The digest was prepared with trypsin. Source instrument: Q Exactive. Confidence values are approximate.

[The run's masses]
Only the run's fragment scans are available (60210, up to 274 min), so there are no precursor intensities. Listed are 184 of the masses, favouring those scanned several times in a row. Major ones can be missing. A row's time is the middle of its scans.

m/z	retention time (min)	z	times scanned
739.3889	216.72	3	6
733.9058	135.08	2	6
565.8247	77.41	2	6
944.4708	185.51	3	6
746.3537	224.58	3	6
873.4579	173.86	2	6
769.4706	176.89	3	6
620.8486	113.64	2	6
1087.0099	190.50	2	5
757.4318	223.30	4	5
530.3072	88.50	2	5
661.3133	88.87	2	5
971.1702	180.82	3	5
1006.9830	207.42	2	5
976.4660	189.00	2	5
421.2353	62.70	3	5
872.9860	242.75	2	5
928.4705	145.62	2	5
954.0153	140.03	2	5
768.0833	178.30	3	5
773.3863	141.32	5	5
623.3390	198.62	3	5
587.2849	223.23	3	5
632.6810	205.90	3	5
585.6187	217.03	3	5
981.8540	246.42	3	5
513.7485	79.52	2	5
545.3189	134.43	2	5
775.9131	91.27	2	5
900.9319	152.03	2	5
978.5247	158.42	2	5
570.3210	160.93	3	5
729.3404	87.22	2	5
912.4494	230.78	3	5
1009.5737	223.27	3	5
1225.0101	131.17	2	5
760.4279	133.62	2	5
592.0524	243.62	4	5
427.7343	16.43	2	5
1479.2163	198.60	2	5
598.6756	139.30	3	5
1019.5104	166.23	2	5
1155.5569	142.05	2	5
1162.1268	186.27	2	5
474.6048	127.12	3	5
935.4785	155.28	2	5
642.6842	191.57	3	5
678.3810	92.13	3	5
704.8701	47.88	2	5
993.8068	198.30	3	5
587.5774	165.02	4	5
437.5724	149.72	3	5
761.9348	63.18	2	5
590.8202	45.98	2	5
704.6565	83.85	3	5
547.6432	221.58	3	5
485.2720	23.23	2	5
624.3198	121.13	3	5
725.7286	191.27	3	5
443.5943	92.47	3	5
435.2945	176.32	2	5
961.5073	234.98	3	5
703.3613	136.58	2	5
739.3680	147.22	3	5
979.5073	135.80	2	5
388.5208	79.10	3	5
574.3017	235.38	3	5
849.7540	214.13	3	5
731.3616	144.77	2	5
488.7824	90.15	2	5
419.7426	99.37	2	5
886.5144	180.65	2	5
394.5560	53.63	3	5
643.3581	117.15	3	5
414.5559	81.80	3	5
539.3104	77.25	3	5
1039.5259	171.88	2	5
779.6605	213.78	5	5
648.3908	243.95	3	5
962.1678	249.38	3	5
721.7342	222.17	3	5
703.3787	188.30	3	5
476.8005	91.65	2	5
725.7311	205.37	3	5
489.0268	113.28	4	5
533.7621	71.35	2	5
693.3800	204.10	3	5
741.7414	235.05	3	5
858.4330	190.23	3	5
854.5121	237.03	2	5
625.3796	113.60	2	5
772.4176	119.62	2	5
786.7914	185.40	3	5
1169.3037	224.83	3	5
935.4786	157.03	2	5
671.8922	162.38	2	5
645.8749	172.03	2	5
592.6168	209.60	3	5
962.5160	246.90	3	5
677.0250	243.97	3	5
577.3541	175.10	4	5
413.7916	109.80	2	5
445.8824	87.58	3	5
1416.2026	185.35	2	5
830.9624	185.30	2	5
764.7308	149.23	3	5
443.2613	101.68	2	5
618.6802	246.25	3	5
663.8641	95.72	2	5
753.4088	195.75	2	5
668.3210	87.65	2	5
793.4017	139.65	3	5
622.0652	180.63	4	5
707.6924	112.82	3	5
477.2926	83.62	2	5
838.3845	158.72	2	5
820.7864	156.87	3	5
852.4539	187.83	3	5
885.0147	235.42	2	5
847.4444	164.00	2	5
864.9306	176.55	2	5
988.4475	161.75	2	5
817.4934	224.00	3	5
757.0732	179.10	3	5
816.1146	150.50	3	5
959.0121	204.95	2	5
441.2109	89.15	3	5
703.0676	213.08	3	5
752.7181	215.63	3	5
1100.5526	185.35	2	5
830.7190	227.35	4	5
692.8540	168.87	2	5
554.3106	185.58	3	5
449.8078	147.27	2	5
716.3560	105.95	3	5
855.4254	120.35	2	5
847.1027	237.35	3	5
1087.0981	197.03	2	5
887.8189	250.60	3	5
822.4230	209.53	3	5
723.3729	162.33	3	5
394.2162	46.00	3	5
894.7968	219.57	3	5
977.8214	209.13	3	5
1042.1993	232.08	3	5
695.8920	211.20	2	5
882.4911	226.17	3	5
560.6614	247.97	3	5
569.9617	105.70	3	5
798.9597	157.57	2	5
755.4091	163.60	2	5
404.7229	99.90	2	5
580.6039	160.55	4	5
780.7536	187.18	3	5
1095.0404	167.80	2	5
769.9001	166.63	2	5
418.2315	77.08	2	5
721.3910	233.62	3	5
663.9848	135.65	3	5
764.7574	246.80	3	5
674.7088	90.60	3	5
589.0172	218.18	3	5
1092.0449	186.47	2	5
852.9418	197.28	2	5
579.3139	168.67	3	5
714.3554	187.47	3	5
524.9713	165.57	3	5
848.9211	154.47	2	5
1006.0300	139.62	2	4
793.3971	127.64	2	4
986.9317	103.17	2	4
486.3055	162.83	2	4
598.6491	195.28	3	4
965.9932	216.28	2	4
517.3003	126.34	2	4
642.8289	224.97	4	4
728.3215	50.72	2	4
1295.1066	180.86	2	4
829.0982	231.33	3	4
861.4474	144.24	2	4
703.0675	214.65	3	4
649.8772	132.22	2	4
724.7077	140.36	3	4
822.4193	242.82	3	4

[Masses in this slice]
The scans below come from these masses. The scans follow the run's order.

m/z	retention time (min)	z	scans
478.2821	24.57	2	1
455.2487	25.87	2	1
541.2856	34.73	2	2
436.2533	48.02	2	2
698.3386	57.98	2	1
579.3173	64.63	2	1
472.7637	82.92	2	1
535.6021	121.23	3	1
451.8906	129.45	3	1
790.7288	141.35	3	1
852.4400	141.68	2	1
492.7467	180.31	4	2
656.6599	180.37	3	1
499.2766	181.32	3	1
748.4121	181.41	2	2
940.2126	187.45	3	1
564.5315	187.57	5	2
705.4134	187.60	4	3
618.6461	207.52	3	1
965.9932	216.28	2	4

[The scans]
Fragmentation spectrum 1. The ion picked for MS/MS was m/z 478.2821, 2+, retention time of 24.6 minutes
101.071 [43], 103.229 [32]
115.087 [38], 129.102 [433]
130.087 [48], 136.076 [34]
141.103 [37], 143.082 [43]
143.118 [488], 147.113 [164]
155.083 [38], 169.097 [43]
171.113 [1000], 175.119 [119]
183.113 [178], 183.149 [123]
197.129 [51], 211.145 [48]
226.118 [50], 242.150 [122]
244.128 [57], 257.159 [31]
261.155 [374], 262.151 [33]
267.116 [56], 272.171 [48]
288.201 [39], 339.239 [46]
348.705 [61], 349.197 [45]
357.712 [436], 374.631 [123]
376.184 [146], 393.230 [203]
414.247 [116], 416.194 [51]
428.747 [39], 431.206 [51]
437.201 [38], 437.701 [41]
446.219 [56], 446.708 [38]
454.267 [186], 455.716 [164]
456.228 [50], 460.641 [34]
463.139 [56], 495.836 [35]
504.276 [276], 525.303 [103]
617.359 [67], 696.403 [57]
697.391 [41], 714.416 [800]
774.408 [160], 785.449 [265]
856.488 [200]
Peak labels:
ion	m/z
y1+	147.113
y2+	261.155
y3+	376.184
y4+	504.276
y5+	617.359
y6+	714.416
y6++	357.712
y7+	785.449
y7++	393.230
y8+	856.488
y8++	428.747
b2+	171.113
b3+	242.150
y1-H2O+	129.102
y1-NH3+	130.087
y2-NH3+	244.128
y6-H2O+	696.403
y6-NH3+	697.391
y6-H2O++	348.705
y6-NH3++	349.197
a2+	143.118
internal-AA-CO	115.087
internal-AP-CO	141.103
internal-AA	143.082
internal-AP	169.097
internal-PI-CO	183.149
internal-PI	211.145
internal-PIK	339.239
internal-PIKD	454.267
Best match: VAAPIKDNK (0.99)

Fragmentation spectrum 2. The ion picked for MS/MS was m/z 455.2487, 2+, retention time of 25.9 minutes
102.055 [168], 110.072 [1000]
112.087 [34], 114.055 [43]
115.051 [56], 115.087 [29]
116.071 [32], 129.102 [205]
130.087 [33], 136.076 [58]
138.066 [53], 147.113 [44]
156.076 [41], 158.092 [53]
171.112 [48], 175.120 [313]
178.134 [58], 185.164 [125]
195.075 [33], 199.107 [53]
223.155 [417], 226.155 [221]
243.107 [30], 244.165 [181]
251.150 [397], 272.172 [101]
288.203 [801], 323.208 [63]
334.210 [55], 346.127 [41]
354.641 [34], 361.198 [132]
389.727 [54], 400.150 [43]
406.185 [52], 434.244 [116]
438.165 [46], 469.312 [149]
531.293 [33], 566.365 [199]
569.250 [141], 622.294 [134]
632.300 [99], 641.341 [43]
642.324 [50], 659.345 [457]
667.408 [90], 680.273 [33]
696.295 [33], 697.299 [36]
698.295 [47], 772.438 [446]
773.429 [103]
Peak labels:
ion	m/z
y1+	175.120
y2+	288.203
y4+	531.293
y5+	659.345
y6+	772.438
b2+	251.150
b5+	622.294
y1-NH3+	158.092
y5-H2O+	641.341
y5-NH3+	642.324
b3-H2O+	361.198
a2+	223.155
immonium H	110.072
immonium R-NH3	112.087
Best match: HLQQDLR (0.85)

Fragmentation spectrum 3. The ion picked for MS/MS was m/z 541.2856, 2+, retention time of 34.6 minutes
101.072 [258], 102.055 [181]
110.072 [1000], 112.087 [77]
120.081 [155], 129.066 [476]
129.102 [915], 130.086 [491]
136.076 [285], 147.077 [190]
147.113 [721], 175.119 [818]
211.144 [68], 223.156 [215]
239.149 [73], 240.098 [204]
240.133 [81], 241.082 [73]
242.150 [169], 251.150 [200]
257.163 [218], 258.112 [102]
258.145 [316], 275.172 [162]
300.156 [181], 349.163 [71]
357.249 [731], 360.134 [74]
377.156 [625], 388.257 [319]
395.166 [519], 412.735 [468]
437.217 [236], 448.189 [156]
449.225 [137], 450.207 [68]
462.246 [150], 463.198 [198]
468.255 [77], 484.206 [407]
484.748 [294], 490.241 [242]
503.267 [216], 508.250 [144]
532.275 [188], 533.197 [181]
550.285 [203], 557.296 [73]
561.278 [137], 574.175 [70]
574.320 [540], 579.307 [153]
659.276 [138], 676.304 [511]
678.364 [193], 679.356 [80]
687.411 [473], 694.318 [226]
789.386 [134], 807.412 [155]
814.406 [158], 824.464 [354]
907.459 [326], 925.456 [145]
Peak labels:
ion	m/z
y1+	147.113
y2+	275.172
y3+	388.257
y5+	574.320
y6+	687.411
y7+	824.464
y7++	412.735
b2+	258.112
b3+	395.166
b4+	508.250
b6+	694.318
b7+	807.412
y1-H2O+	129.102
y1-NH3+	130.086
y2-H2O+	257.163
y2-NH3+	258.145
y5-NH3+	557.296
y8-NH3++	468.255
b2-H2O+	240.098
b2-NH3+	241.082
b3-H2O+	377.156
b4-H2O+	490.241
b5-H2O+	561.278
b6-H2O+	676.304
b7-H2O+	789.386
a1+	102.055
precursor-H2O++	532.275
internal-HI-CO	223.156
internal-LQ	242.150
internal-HI	251.150
internal-IAD	300.156
internal-HIAD	437.217
immonium Q	101.072
immonium H	110.072
Best match: EQHIADLQK (0.99)

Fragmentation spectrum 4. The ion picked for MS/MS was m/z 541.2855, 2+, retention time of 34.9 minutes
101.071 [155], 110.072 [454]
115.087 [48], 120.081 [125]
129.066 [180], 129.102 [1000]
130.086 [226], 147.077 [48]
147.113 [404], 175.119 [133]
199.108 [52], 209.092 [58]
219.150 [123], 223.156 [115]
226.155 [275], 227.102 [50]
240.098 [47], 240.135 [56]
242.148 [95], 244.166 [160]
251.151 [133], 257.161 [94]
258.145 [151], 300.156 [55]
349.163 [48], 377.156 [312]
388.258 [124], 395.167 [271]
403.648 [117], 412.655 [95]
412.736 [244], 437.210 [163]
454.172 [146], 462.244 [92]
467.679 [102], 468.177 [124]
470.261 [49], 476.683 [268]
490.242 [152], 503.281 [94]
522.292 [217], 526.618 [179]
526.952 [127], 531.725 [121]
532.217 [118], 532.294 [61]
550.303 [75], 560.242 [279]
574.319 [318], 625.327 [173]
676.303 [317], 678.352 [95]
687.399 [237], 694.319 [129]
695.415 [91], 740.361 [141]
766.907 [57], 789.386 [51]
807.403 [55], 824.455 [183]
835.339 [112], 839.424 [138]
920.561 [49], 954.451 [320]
The same precursor as scan 3 and at about the same time. Shared peaks include scan 3's b6+, b7+, y1+, y3+, y5+, y6+, y7+ and y7++.
Peak labels:
ion	m/z
y1+	147.113
y3+	388.258
y4+	503.281
y5+	574.319
y6+	687.399
y7+	824.455
y7++	412.736
b3+	395.167
b6+	694.319
b7+	807.403
y1-H2O+	129.102
y1-NH3+	130.086
y2-H2O+	257.161
y2-NH3+	258.145
b2-H2O+	240.098
b3-H2O+	377.156
b4-H2O+	490.242
b6-H2O+	676.303
b7-H2O+	789.386
internal-IAD	300.156
immonium Q	101.071
immonium H	110.072
Best match: EQHIADLQK (0.99)

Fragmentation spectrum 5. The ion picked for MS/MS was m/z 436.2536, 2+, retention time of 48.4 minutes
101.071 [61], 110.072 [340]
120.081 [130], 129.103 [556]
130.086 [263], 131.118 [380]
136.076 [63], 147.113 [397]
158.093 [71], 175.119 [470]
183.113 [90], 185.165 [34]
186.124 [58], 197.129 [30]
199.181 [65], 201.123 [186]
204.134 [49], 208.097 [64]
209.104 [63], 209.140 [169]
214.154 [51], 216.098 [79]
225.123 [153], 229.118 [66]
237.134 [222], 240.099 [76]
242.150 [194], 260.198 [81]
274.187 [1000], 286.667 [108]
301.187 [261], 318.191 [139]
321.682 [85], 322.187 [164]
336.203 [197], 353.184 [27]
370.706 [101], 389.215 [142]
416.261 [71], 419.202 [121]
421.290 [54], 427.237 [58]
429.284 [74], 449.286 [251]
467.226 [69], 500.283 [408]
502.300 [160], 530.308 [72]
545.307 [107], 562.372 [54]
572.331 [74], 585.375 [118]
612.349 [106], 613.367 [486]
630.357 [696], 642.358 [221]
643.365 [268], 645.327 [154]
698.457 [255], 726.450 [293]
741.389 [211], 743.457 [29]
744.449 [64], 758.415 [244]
Peak labels:
ion	m/z
y1+	175.119
y2+	274.187
y3+	389.215
y4+	502.300
y5+	630.357
y6+	758.415
b2+	242.150
y1-NH3+	158.093
y5-H2O+	612.349
y6-NH3+	741.389
y6-H2O++	370.706
b2-NH3+	225.123
b3-NH3+	353.184
a2+	214.154
immonium Q	101.071
Best match: LQQLDVR (0.95)
Probable co-eluting peptide: HVVLITNVKPGK, charge 3, m/z 435.61; its peaks: y1+ 147.113, y2+ 204.134, b2+ 237.134, y3+ 301.187, b3+ 336.203, y4+ 429.284, b4+ 449.286, b5+ 562.372

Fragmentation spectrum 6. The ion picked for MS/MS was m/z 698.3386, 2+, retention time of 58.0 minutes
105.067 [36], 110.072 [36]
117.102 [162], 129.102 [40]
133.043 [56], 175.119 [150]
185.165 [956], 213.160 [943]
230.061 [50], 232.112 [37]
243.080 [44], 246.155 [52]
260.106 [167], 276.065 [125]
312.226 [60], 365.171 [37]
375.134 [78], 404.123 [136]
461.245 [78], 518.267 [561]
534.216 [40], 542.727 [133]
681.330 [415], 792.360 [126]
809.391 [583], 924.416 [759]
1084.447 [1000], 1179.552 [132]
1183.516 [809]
Peak labels:
ion	m/z
y1+	175.119
y2+	246.155
y4+	461.245
y5+	518.267
y6+	681.330
y7+	809.391
y8+	924.416
y9+	1084.447
y9++	542.727
y10+	1183.516
b2+	213.160
b3+	312.226
y7-NH3+	792.360
y9-NH3++	534.216
a2+	185.165
internal-VC[Carbamidomethyl]-CO	232.112
internal-VC[Carbamidomethyl]	260.106
internal-C[Carbamidomethyl]D	276.065
internal-VC[Carbamidomethyl]D	375.134
internal-C[Carbamidomethyl]DQ	404.123
immonium C(cam)	133.043
Best match: LVVC[Carbamidomethyl]DQYGSQAR (0.99)

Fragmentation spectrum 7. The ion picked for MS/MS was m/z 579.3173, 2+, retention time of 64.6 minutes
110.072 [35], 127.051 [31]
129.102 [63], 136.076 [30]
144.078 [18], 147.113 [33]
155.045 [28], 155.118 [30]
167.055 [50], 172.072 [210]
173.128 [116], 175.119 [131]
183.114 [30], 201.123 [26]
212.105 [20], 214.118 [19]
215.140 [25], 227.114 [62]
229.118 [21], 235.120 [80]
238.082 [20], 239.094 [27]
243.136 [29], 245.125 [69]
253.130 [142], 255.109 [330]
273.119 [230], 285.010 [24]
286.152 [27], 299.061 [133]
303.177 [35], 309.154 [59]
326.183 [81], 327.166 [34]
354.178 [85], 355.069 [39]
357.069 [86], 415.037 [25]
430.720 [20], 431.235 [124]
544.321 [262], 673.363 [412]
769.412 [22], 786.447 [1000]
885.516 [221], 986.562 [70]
Peak labels:
ion	m/z
y1+	175.119
y2+	303.177
y3+	431.235
y4+	544.321
y5+	673.363
y6+	786.447
y7+	885.516
y8+	986.562
b2+	172.072
b3+	273.119
y2-NH3+	286.152
b2-NH3+	155.045
b3-H2O+	255.109
b4-H2O+	354.178
a2+	144.078
a3+	245.125
internal-TV-CO	173.128
internal-TV-H2O	183.114
internal-TV	201.123
internal-LE-CO	215.140
internal-LE	243.136
Best match: GNTVLELQQR (0.99)

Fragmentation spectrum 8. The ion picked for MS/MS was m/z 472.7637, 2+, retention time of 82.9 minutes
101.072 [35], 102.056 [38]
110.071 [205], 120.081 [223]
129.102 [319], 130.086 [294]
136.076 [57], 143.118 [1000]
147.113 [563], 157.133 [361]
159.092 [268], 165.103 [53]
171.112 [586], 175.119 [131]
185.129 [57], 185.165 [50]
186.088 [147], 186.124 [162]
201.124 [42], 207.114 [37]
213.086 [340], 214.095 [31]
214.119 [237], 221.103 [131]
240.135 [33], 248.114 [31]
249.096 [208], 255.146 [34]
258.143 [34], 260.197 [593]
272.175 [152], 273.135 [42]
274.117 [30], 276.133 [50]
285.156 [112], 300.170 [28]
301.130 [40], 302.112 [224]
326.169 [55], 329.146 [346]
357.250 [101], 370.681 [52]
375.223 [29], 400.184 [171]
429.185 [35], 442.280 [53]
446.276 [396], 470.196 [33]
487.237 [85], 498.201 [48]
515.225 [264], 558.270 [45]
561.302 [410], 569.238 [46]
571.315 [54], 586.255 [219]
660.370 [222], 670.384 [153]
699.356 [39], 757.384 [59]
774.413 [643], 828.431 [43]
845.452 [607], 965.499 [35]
Peak labels:
ion	m/z
y1+	147.113
y2+	260.197
y3+	446.276
y4+	561.302
y5+	660.370
y6+	774.413
y7+	845.452
b2+	171.112
b3+	285.156
y1-H2O+	129.102
y1-NH3+	130.086
y6-NH3+	757.384
y7-NH3+	828.431
a2+	143.118
internal-AN	186.088
internal-NV-CO	186.124
internal-NV	214.119
internal-WI-CO	272.175
internal-DW-CO	274.117
internal-WI	300.170
internal-DW	302.112
internal-NVD	329.146
internal-ANVD	400.184
internal-NVDW	515.225
immonium W	159.092
Best match: VANVDWIK (0.99)

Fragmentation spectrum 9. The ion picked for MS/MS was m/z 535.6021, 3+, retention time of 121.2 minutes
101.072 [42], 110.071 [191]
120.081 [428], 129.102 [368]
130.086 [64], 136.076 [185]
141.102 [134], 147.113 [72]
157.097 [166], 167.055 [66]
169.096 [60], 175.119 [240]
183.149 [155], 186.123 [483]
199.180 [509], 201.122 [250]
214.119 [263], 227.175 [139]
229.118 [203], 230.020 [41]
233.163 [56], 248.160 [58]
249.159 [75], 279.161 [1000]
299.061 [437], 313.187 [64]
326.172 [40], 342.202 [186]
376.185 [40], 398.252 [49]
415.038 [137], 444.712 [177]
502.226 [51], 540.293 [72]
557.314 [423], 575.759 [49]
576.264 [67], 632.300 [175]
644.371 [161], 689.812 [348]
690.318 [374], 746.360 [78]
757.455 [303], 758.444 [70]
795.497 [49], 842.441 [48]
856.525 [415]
Peak labels:
ion	m/z
y1+	175.119
y4+	557.314
y4++	279.161
y7++	444.712
y8++	502.226
y9++	575.759
y10++	632.300
y11++	689.812
y12++	746.360
b2+	227.175
b3+	342.202
y4-NH3+	540.293
a2+	199.180
internal-LD-CO	201.122
internal-LD	229.118
internal-DLF	376.185
immonium F	120.081
y9++ 13C	576.264
y11++ 13C	690.318
Best match: LLDLFDSEDPRER (0.75); or LLDIFDSEDPRER (0.20)
These differ only by I and L, which have the same mass.

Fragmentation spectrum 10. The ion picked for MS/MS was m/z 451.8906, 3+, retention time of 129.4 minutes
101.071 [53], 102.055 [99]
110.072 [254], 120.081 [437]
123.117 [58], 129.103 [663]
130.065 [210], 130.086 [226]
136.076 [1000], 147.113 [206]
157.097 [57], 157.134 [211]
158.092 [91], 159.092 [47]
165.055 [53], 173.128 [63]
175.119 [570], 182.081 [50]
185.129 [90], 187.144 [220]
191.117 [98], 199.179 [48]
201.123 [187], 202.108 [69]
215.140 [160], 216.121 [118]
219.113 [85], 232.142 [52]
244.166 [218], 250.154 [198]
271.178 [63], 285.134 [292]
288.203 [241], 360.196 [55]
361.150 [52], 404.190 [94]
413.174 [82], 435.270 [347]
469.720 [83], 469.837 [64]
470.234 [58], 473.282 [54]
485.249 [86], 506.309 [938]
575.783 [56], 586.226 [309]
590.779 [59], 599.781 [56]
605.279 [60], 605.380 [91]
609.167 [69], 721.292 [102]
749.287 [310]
Peak labels:
ion	m/z
y1+	175.119
y2+	288.203
y3+	435.270
y4+	506.309
y5+	605.380
b2+	285.134
b5+	586.226
b6+	749.287
y1-NH3+	158.092
y2-NH3+	271.178
a6+	721.292
internal-AF-CO	191.117
internal-AF	219.113
immonium H	110.072
immonium F	120.081
immonium Y	136.076
Best match: FHADDYVAFLR (0.99)

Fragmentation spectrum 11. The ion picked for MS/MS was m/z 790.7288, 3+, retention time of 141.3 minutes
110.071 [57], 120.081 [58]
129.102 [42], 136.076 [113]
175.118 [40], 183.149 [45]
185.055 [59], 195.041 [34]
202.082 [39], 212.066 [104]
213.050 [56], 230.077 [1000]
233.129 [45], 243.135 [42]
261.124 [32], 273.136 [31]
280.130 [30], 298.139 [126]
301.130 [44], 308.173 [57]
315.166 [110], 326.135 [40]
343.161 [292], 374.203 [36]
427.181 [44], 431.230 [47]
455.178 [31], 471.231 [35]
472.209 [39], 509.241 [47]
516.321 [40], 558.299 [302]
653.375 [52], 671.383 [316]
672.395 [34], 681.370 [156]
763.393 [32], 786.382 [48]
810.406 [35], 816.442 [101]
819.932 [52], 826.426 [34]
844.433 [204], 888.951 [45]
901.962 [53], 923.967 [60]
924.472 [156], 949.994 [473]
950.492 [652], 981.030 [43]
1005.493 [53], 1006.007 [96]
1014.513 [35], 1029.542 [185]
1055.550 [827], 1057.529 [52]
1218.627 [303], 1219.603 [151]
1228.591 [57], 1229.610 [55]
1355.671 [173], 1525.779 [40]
Peak labels:
ion	m/z
y1+	175.118
y5+	558.299
y6+	671.383
y10+	1055.550
y12+	1355.671
y14+	1525.779
y14++	763.393
y15++	819.932
y17++	949.994
y18++	1014.513
b2+	230.077
b3+	343.161
b4+	472.209
y6-H2O+	653.375
y18-NH3++	1006.007
b2-H2O+	212.066
b2-NH3+	213.050
b3-NH3+	326.135
b4-NH3+	455.178
a2+	202.082
a3+	315.166
internal-PY-CO	233.129
internal-LE	243.135
internal-PY	261.124
internal-HY-CO	273.136
internal-HY	301.130
internal-GLH	308.173
internal-PYIG	431.230
internal-PYIGLH	681.370
immonium H	110.071
immonium Y	136.076
y17++ 13C	950.492
Best match: NDLEPYIGLHYPATDIPQASR (0.99)

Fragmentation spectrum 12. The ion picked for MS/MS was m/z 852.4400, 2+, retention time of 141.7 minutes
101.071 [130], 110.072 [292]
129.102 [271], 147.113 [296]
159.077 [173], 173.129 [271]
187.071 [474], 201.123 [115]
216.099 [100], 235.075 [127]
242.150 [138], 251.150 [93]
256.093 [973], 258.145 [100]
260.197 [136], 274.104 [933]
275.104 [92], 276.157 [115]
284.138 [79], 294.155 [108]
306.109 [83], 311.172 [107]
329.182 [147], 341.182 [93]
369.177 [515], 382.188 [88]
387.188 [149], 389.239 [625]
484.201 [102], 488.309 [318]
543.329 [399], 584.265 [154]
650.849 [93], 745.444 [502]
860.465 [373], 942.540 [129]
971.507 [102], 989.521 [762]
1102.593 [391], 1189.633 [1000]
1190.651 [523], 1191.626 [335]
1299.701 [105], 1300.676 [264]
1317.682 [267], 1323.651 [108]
Peak labels:
ion	m/z
y1+	147.113
y2+	276.157
y3+	389.239
y4+	488.309
y7+	745.444
y8+	860.465
y9+	989.521
y10+	1102.593
y11+	1189.633
y12+	1317.682
b2+	187.071
b3+	274.104
b4+	387.188
y1-H2O+	129.102
y2-H2O+	258.145
y9-H2O+	971.507
y12-H2O+	1299.701
y12-NH3+	1300.676
b3-H2O+	256.093
b4-H2O+	369.177
b6-H2O+	584.265
a2+	159.077
internal-SL-CO	173.129
internal-SL	201.123
internal-QS	216.099
internal-LQ	242.150
internal-SLQ-H2O	311.172
internal-SLQ	329.182
immonium Q	101.071
Best match: DASLQSIEDGSLVLEK (0.99)

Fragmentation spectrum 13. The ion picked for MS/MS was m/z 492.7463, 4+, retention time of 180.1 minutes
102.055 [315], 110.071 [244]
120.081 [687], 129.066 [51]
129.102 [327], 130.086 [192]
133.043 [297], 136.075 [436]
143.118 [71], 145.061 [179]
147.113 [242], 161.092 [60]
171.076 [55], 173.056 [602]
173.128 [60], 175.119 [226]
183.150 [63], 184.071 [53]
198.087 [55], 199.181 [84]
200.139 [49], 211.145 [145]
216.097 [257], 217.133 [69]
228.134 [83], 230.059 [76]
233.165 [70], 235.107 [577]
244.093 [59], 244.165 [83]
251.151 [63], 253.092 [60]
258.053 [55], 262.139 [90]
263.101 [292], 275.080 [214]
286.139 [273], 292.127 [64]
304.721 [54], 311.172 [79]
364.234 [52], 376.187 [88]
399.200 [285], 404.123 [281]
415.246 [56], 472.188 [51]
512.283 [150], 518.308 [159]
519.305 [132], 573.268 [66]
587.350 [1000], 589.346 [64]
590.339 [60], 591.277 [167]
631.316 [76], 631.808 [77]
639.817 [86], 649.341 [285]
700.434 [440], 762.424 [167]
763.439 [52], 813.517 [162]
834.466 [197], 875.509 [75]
Peak labels:
ion	m/z
y1+	147.113
y2+	262.139
y3+	399.200
y4+	512.283
y5+	649.341
y6+	762.424
y7+	875.509
y10++	639.817
b2+	263.101
b3+	376.187
b5+	591.277
y1-H2O+	129.102
y1-NH3+	130.086
b5-H2O+	573.268
a2+	235.107
internal-IIH	364.234
internal-C[Carbamidomethyl]NE	404.123
immonium E	102.055
immonium H	110.071
immonium F	120.081
immonium C(cam)	133.043
Best match: DFLNTVC[Carbamidomethyl]NEIIHLHDK (0.99)

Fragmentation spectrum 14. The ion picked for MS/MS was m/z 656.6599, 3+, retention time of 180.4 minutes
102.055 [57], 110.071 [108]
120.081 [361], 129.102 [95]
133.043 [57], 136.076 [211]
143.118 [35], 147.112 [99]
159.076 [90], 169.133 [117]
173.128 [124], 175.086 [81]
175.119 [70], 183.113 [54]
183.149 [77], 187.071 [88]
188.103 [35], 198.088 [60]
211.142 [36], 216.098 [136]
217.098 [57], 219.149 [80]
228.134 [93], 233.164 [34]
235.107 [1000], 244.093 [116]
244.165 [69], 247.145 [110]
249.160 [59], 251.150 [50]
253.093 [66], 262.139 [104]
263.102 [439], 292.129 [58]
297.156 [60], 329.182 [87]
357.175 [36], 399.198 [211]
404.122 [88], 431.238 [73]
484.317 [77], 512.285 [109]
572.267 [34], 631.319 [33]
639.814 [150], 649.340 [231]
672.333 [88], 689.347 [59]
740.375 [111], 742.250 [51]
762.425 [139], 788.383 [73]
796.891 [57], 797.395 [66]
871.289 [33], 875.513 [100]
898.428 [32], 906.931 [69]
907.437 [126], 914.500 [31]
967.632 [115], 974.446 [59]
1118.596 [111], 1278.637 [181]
Same neutral mass as scan 13, at another charge and at about the same time. Recurring here: that scan's y1+, y2+, y3+, y4+, y5+, y6+, y7+ and y10++.
Peak labels:
ion	m/z
y1+	147.112
y2+	262.139
y3+	399.198
y4+	512.285
y5+	649.340
y6+	762.425
y7+	875.513
y9+	1118.596
y10+	1278.637
y10++	639.814
y11++	689.347
y13++	796.891
b2+	263.102
y1-H2O+	129.102
y5-H2O+	631.319
y13-NH3++	788.383
b6-H2O+	672.333
a2+	235.107
internal-NT-CO	188.103
internal-NT-H2O	198.088
internal-NT	216.098
internal-LN	228.134
internal-NE	244.093
internal-IH	251.150
internal-HD	253.093
internal-LNT	329.182
internal-NEI	357.175
internal-C[Carbamidomethyl]NE	404.122
immonium E	102.055
immonium H	110.071
immonium F	120.081
immonium C(cam)	133.043
y13++ 13C	797.395
Best match: DFLNTVC[Carbamidomethyl]NEIIHLHDK (0.99)

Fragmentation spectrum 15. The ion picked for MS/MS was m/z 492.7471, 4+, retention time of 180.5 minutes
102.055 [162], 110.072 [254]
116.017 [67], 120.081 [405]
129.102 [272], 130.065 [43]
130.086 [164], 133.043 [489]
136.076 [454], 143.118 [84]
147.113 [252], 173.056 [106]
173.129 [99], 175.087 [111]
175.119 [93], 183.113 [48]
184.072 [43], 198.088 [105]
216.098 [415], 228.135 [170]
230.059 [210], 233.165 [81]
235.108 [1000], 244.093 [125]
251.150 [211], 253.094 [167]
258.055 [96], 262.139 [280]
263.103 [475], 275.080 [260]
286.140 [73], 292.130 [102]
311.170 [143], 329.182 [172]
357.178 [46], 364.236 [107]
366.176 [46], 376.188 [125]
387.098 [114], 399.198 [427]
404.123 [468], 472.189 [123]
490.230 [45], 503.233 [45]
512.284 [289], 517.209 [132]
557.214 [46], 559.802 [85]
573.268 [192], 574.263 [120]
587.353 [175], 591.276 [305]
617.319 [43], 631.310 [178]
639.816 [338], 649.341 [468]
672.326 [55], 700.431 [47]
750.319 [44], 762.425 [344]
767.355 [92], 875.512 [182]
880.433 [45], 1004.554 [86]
Same neutral mass as scan 14, in a different charge state and at about the same time. Recurring here: that scan's y1+, y2+, y3+, y4+, y5+, y6+, y7+ and y10++.
Peak labels:
ion	m/z
y1+	147.113
y2+	262.139
y3+	399.198
y4+	512.284
y5+	649.341
y6+	762.425
y7+	875.512
y8+	1004.554
y9++	559.802
y10++	639.816
b2+	263.103
b3+	376.188
b4+	490.230
b5+	591.276
y1-H2O+	129.102
y1-NH3+	130.086
y10-NH3++	631.310
b5-H2O+	573.268
a2+	235.108
internal-NT-H2O	198.088
internal-NT	216.098
internal-LN	228.135
internal-NE	244.093
internal-IH	251.150
internal-HD	253.094
internal-C[Carbamidomethyl]N	275.080
internal-LNT-H2O	311.170
internal-LNT	329.182
internal-NEI	357.178
internal-IIH	364.236
internal-LHD	366.176
internal-C[Carbamidomethyl]NE	404.123
internal-HLHD	503.233
internal-C[Carbamidomethyl]NEI	517.209
immonium E	102.055
immonium H	110.072
immonium F	120.081
immonium C(cam)	133.043
Best match: DFLNTVC[Carbamidomethyl]NEIIHLHDK (0.99)

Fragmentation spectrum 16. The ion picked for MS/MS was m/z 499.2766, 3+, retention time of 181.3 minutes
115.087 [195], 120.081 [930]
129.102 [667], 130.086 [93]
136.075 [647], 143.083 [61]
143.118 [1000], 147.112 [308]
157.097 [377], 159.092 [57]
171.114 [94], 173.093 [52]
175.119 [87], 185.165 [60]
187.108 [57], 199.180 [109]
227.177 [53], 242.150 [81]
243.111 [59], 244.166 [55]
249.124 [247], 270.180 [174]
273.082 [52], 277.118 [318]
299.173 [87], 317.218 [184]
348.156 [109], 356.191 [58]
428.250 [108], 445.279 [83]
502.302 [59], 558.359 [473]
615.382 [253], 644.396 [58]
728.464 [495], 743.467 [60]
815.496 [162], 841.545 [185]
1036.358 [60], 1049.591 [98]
Peak labels:
ion	m/z
y1+	147.112
y3+	317.218
y4+	445.279
y5+	558.359
y7+	728.464
y8+	815.496
y10+	1049.591
b2+	171.114
y1-H2O+	129.102
y1-NH3+	130.086
y4-NH3+	428.250
a2+	143.118
internal-IL-CO	199.180
internal-IL	227.177
internal-LQ	242.150
internal-FE-CO	249.124
internal-FE	277.118
internal-LQG	299.173
internal-FEA	348.156
immonium F	120.081
immonium Y	136.075
Best match: GIFEAYSGILQGIK (0.99)

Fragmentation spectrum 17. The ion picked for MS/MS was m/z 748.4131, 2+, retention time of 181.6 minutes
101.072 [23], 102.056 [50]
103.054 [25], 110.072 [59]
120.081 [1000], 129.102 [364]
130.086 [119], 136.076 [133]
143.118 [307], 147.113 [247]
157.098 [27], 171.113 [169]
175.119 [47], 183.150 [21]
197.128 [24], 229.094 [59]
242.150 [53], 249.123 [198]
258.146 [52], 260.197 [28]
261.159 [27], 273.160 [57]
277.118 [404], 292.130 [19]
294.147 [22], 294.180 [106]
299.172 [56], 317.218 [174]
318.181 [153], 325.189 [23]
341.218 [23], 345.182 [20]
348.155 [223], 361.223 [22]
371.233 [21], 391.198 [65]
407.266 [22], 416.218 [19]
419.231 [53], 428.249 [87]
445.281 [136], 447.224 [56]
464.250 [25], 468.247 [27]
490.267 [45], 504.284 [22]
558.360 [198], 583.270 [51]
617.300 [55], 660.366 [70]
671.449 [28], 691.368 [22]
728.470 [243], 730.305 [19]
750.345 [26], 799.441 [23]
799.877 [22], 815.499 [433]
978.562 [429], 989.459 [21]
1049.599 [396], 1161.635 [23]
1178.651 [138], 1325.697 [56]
The same neutral mass as scan 16, in a different charge state and at about the same time. Recurring here: scan 16's b2+, y1+, y3+, y4+, y5+, y7+, y8+ and y10+.
Peak labels:
ion	m/z
y1+	147.113
y2+	260.197
y3+	317.218
y4+	445.281
y5+	558.360
y6+	671.449
y7+	728.470
y8+	815.499
y9+	978.562
y10+	1049.599
y11+	1178.651
b2+	171.113
b3+	318.181
b4+	447.224
y1-H2O+	129.102
y1-NH3+	130.086
y4-NH3+	428.249
b7-H2O+	750.345
a2+	143.118
a4+	419.231
internal-LQ	242.150
internal-FE-CO	249.123
internal-SGI	258.146
internal-IF	261.159
internal-FE	277.118
internal-LQG	299.172
internal-FEA	348.155
immonium Q	101.072
immonium E	102.056
immonium F	120.081
immonium Y	136.076
Best match: GIFEAYSGILQGIK (0.99)

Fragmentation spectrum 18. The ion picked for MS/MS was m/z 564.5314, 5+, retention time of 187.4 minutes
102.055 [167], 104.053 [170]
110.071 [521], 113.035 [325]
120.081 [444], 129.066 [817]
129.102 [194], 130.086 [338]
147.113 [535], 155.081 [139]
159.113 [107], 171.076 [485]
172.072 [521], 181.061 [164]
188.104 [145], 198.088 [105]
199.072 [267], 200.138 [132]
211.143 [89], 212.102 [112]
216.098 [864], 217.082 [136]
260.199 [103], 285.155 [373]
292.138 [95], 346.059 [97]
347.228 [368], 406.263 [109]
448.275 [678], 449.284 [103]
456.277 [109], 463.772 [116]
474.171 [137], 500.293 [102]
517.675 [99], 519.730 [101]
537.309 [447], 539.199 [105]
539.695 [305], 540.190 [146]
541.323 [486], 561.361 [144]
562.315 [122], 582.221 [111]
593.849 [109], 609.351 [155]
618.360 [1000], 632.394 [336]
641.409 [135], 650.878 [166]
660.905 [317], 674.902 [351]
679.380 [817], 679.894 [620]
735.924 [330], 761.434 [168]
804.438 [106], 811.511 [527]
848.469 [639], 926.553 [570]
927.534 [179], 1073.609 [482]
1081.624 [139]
Peak labels:
ion	m/z
y1+	147.113
y2+	260.199
y5+	641.409
y7+	811.511
y7++	406.263
y8+	926.553
y8++	463.772
y9+	1073.609
y9++	537.309
y10++	593.849
y11++	650.878
y12++	679.380
y13++	735.924
b8++	456.277
b10+	1081.624
b10++	541.323
b12++	618.360
b13++	674.902
y1-H2O+	129.102
y1-NH3+	130.086
b12-H2O++	609.351
internal-GP	155.081
internal-GN	172.072
internal-PL	211.143
internal-GPG	212.102
internal-LGN	285.155
immonium E	102.055
immonium F	120.081
Best match: TRKPLSVELGPGILGNIFDGIQRPLK (0.99)

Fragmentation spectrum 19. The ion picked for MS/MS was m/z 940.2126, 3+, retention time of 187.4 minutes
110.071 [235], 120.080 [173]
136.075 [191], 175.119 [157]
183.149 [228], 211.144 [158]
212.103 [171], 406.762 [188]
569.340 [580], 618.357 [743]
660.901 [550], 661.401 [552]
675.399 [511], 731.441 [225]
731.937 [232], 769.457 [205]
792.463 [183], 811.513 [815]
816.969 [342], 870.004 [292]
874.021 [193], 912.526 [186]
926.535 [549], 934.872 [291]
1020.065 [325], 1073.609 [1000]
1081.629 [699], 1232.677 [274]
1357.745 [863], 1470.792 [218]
The same neutral mass as scan 18, in a different charge state and at about the same time. The peaks in common include scan 18's b10+, b12++, y7+, y8+ and y9+.
Peak labels:
ion	m/z
y7+	811.513
y8+	926.535
y9+	1073.609
y12+	1357.745
y14++	792.463
b10+	1081.629
b12++	618.357
b14++	731.441
b16++	816.969
internal-PL-CO	183.149
internal-PL	211.144
internal-GPG	212.103
immonium F	120.080
b14++ 13C	731.937
Best match: TRKPLSVELGPGILGNIFDGIQRPLK (0.90)

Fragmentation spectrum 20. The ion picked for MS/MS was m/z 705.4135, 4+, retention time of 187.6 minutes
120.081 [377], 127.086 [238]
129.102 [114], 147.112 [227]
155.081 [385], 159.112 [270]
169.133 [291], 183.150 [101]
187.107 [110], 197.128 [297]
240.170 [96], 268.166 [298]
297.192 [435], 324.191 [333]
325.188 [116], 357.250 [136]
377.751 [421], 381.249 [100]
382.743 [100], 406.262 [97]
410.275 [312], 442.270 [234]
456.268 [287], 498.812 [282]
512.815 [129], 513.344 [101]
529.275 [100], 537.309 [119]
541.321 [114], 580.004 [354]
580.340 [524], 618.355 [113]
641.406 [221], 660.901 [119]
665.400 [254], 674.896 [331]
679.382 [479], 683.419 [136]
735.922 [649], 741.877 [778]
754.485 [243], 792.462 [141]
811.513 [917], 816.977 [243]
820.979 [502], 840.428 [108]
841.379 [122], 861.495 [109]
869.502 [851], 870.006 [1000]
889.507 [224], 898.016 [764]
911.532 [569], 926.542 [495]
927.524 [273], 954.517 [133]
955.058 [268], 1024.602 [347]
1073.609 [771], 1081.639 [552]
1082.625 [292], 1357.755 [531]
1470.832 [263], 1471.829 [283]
The same neutral mass as scan 18, in a different charge state and at about the same time. Recurring here: scan 18's y5+, y7+, y7++, y8+, y9+, y9++, y12++ and y13++.
Peak labels:
ion	m/z
y1+	147.112
y3+	357.250
y4+	513.344
y5+	641.406
y6+	754.485
y6++	377.751
y7+	811.513
y7++	406.262
y8+	926.542
y9+	1073.609
y9++	537.309
y12+	1357.755
y12++	679.382
y13+	1470.832
y13++	735.922
y14++	792.462
y15++	820.979
y16++	869.502
y16+++	580.004
y17++	898.016
b6+	683.419
b8+	911.532
b8++	456.268
b9+	1024.602
b9++	512.815
b10+	1081.639
b10++	541.321
b12++	618.355
b13++	674.896
b16++	816.977
y1-H2O+	129.102
y17-NH3++	889.507
b6-H2O+	665.400
b7-H2O++	382.743
internal-GP-CO	127.086
internal-GP	155.081
internal-SV-CO	159.112
internal-SV	187.107
internal-LGP	268.166
internal-LGPG	325.188
internal-PGIL	381.249
immonium F	120.081
y16+++ 13C	580.340
y16++ 13C	870.006
y13+ 13C	1471.829
Best match: TRKPLSVELGPGILGNIFDGIQRPLK (0.99)

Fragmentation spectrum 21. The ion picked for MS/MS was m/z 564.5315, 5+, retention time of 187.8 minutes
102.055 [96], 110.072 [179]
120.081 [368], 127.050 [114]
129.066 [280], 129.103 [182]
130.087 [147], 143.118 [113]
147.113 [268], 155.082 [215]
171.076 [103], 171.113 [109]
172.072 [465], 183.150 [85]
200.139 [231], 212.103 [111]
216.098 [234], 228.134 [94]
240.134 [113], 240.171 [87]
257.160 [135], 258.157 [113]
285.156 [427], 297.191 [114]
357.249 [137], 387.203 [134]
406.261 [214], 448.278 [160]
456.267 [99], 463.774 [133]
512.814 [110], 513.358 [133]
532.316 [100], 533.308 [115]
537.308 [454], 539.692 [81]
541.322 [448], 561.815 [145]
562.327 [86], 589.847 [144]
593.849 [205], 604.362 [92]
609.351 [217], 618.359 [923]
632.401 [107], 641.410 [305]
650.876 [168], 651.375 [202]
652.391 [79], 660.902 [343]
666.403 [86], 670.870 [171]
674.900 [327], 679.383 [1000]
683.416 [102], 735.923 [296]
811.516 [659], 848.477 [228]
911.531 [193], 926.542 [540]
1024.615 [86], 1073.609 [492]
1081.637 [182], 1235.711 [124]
Same precursor as scan 18 and at about the same time. The peaks in common include scan 18's y8+, y8++, y9+, y9++, y10++, y11++, y12++ and y13++.
Peak labels:
ion	m/z
y1+	147.113
y3+	357.249
y5+	641.410
y7+	811.516
y7++	406.261
y8+	926.542
y8++	463.774
y9+	1073.609
y9++	537.308
y10++	593.849
y11++	650.876
y12++	679.383
y13++	735.923
b2+	258.157
b6+	683.416
b8+	911.531
b8++	456.267
b9+	1024.615
b9++	512.814
b10+	1081.637
b10++	541.322
b11++	589.847
b12+	1235.711
b12++	618.359
b13++	674.900
y1-H2O+	129.103
y1-NH3+	130.087
y12-NH3++	670.870
b10-H2O++	532.316
b12-H2O++	609.351
internal-LG-CO	143.118
internal-GP	155.082
internal-LG	171.113
internal-GN	172.072
internal-NI-CO	200.139
internal-GPG	212.103
internal-NI	228.134
internal-LGN	285.156
immonium E	102.055
immonium F	120.081
y11++ 13C	651.375
Best match: TRKPLSVELGPGILGNIFDGIQRPLK (0.99)

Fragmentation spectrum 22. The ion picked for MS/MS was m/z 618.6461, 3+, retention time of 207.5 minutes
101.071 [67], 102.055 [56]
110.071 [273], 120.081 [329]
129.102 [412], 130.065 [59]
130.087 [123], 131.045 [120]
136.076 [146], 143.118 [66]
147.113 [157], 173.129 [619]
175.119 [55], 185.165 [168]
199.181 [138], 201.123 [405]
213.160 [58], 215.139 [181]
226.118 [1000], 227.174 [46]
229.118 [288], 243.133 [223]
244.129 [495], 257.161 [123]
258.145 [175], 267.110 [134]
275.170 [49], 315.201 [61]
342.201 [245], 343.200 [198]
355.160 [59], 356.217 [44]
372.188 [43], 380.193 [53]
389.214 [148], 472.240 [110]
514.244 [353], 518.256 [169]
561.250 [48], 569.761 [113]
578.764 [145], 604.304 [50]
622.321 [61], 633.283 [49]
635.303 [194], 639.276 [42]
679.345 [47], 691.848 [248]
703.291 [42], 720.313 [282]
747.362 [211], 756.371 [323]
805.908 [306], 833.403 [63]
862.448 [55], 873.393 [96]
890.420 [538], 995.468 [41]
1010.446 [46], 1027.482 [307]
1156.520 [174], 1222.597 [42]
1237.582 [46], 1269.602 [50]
Peak labels:
ion	m/z
y1+	147.113
y2+	275.170
y3+	389.214
y4+	518.256
y5+	633.283
y6+	720.313
y7+	833.403
y8+	890.420
y9+	1027.482
y9++	514.244
y10+	1156.520
y10++	578.764
y11+	1269.602
y11++	635.303
y12++	691.848
y13++	756.371
y14++	805.908
y15++	862.448
b1+	131.045
b2+	244.129
b3+	343.200
b4+	472.240
y1-H2O+	129.102
y1-NH3+	130.087
y2-H2O+	257.161
y2-NH3+	258.145
y3-NH3+	372.188
y6-NH3+	703.291
y8-NH3+	873.393
y9-NH3+	1010.446
y10-H2O++	569.761
y13-H2O++	747.362
b2-H2O+	226.118
a3+	315.201
internal-LS-CO	173.129
internal-LV-CO	185.165
internal-II-CO	199.181
internal-LS	201.123
internal-LV	213.160
internal-EI-CO	215.139
internal-II	227.174
internal-VE	229.118
internal-EI	243.133
internal-EH	267.110
internal-LVE	342.201
internal-EII	356.217
internal-IEH	380.193
immonium Q	101.071
immonium E	102.055
immonium H	110.071
Best match: [Carbamyl]-SLVEIIEHGLSDENQK (0.90)

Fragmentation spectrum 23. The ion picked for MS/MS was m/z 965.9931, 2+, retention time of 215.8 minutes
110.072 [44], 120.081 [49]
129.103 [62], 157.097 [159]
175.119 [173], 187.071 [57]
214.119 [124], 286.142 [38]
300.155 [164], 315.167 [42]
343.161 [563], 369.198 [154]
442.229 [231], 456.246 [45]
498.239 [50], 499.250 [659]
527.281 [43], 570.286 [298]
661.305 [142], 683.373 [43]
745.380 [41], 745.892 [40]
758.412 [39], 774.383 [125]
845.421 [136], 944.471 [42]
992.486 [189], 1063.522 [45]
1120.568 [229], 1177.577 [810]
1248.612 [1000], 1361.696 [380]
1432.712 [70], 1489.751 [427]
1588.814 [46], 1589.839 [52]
Peak labels: nothing assigned
Best match: not identified

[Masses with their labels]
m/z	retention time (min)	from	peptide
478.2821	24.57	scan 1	VAAPIKDNK
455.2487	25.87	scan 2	HLQQDLR
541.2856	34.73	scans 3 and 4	EQHIADLQK
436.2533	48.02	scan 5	LQQLDVR
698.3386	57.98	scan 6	LVVC[Carbamidomethyl]DQYGSQAR
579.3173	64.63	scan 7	GNTVLELQQR
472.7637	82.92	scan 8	VANVDWIK
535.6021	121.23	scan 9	LLDLFDSEDPRER (I or L uncertain)
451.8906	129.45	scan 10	FHADDYVAFLR
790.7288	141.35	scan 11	NDLEPYIGLHYPATDIPQASR
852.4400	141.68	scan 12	DASLQSIEDGSLVLEK
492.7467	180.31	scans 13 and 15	DFLNTVC[Carbamidomethyl]NEIIHLHDK
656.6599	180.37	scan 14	DFLNTVC[Carbamidomethyl]NEIIHLHDK
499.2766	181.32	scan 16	GIFEAYSGILQGIK
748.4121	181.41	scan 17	GIFEAYSGILQGIK
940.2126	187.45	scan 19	TRKPLSVELGPGILGNIFDGIQRPLK
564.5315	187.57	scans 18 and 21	TRKPLSVELGPGILGNIFDGIQRPLK
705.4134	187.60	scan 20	TRKPLSVELGPGILGNIFDGIQRPLK
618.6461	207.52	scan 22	[Carbamyl]-SLVEIIEHGLSDENQK
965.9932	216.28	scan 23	unknown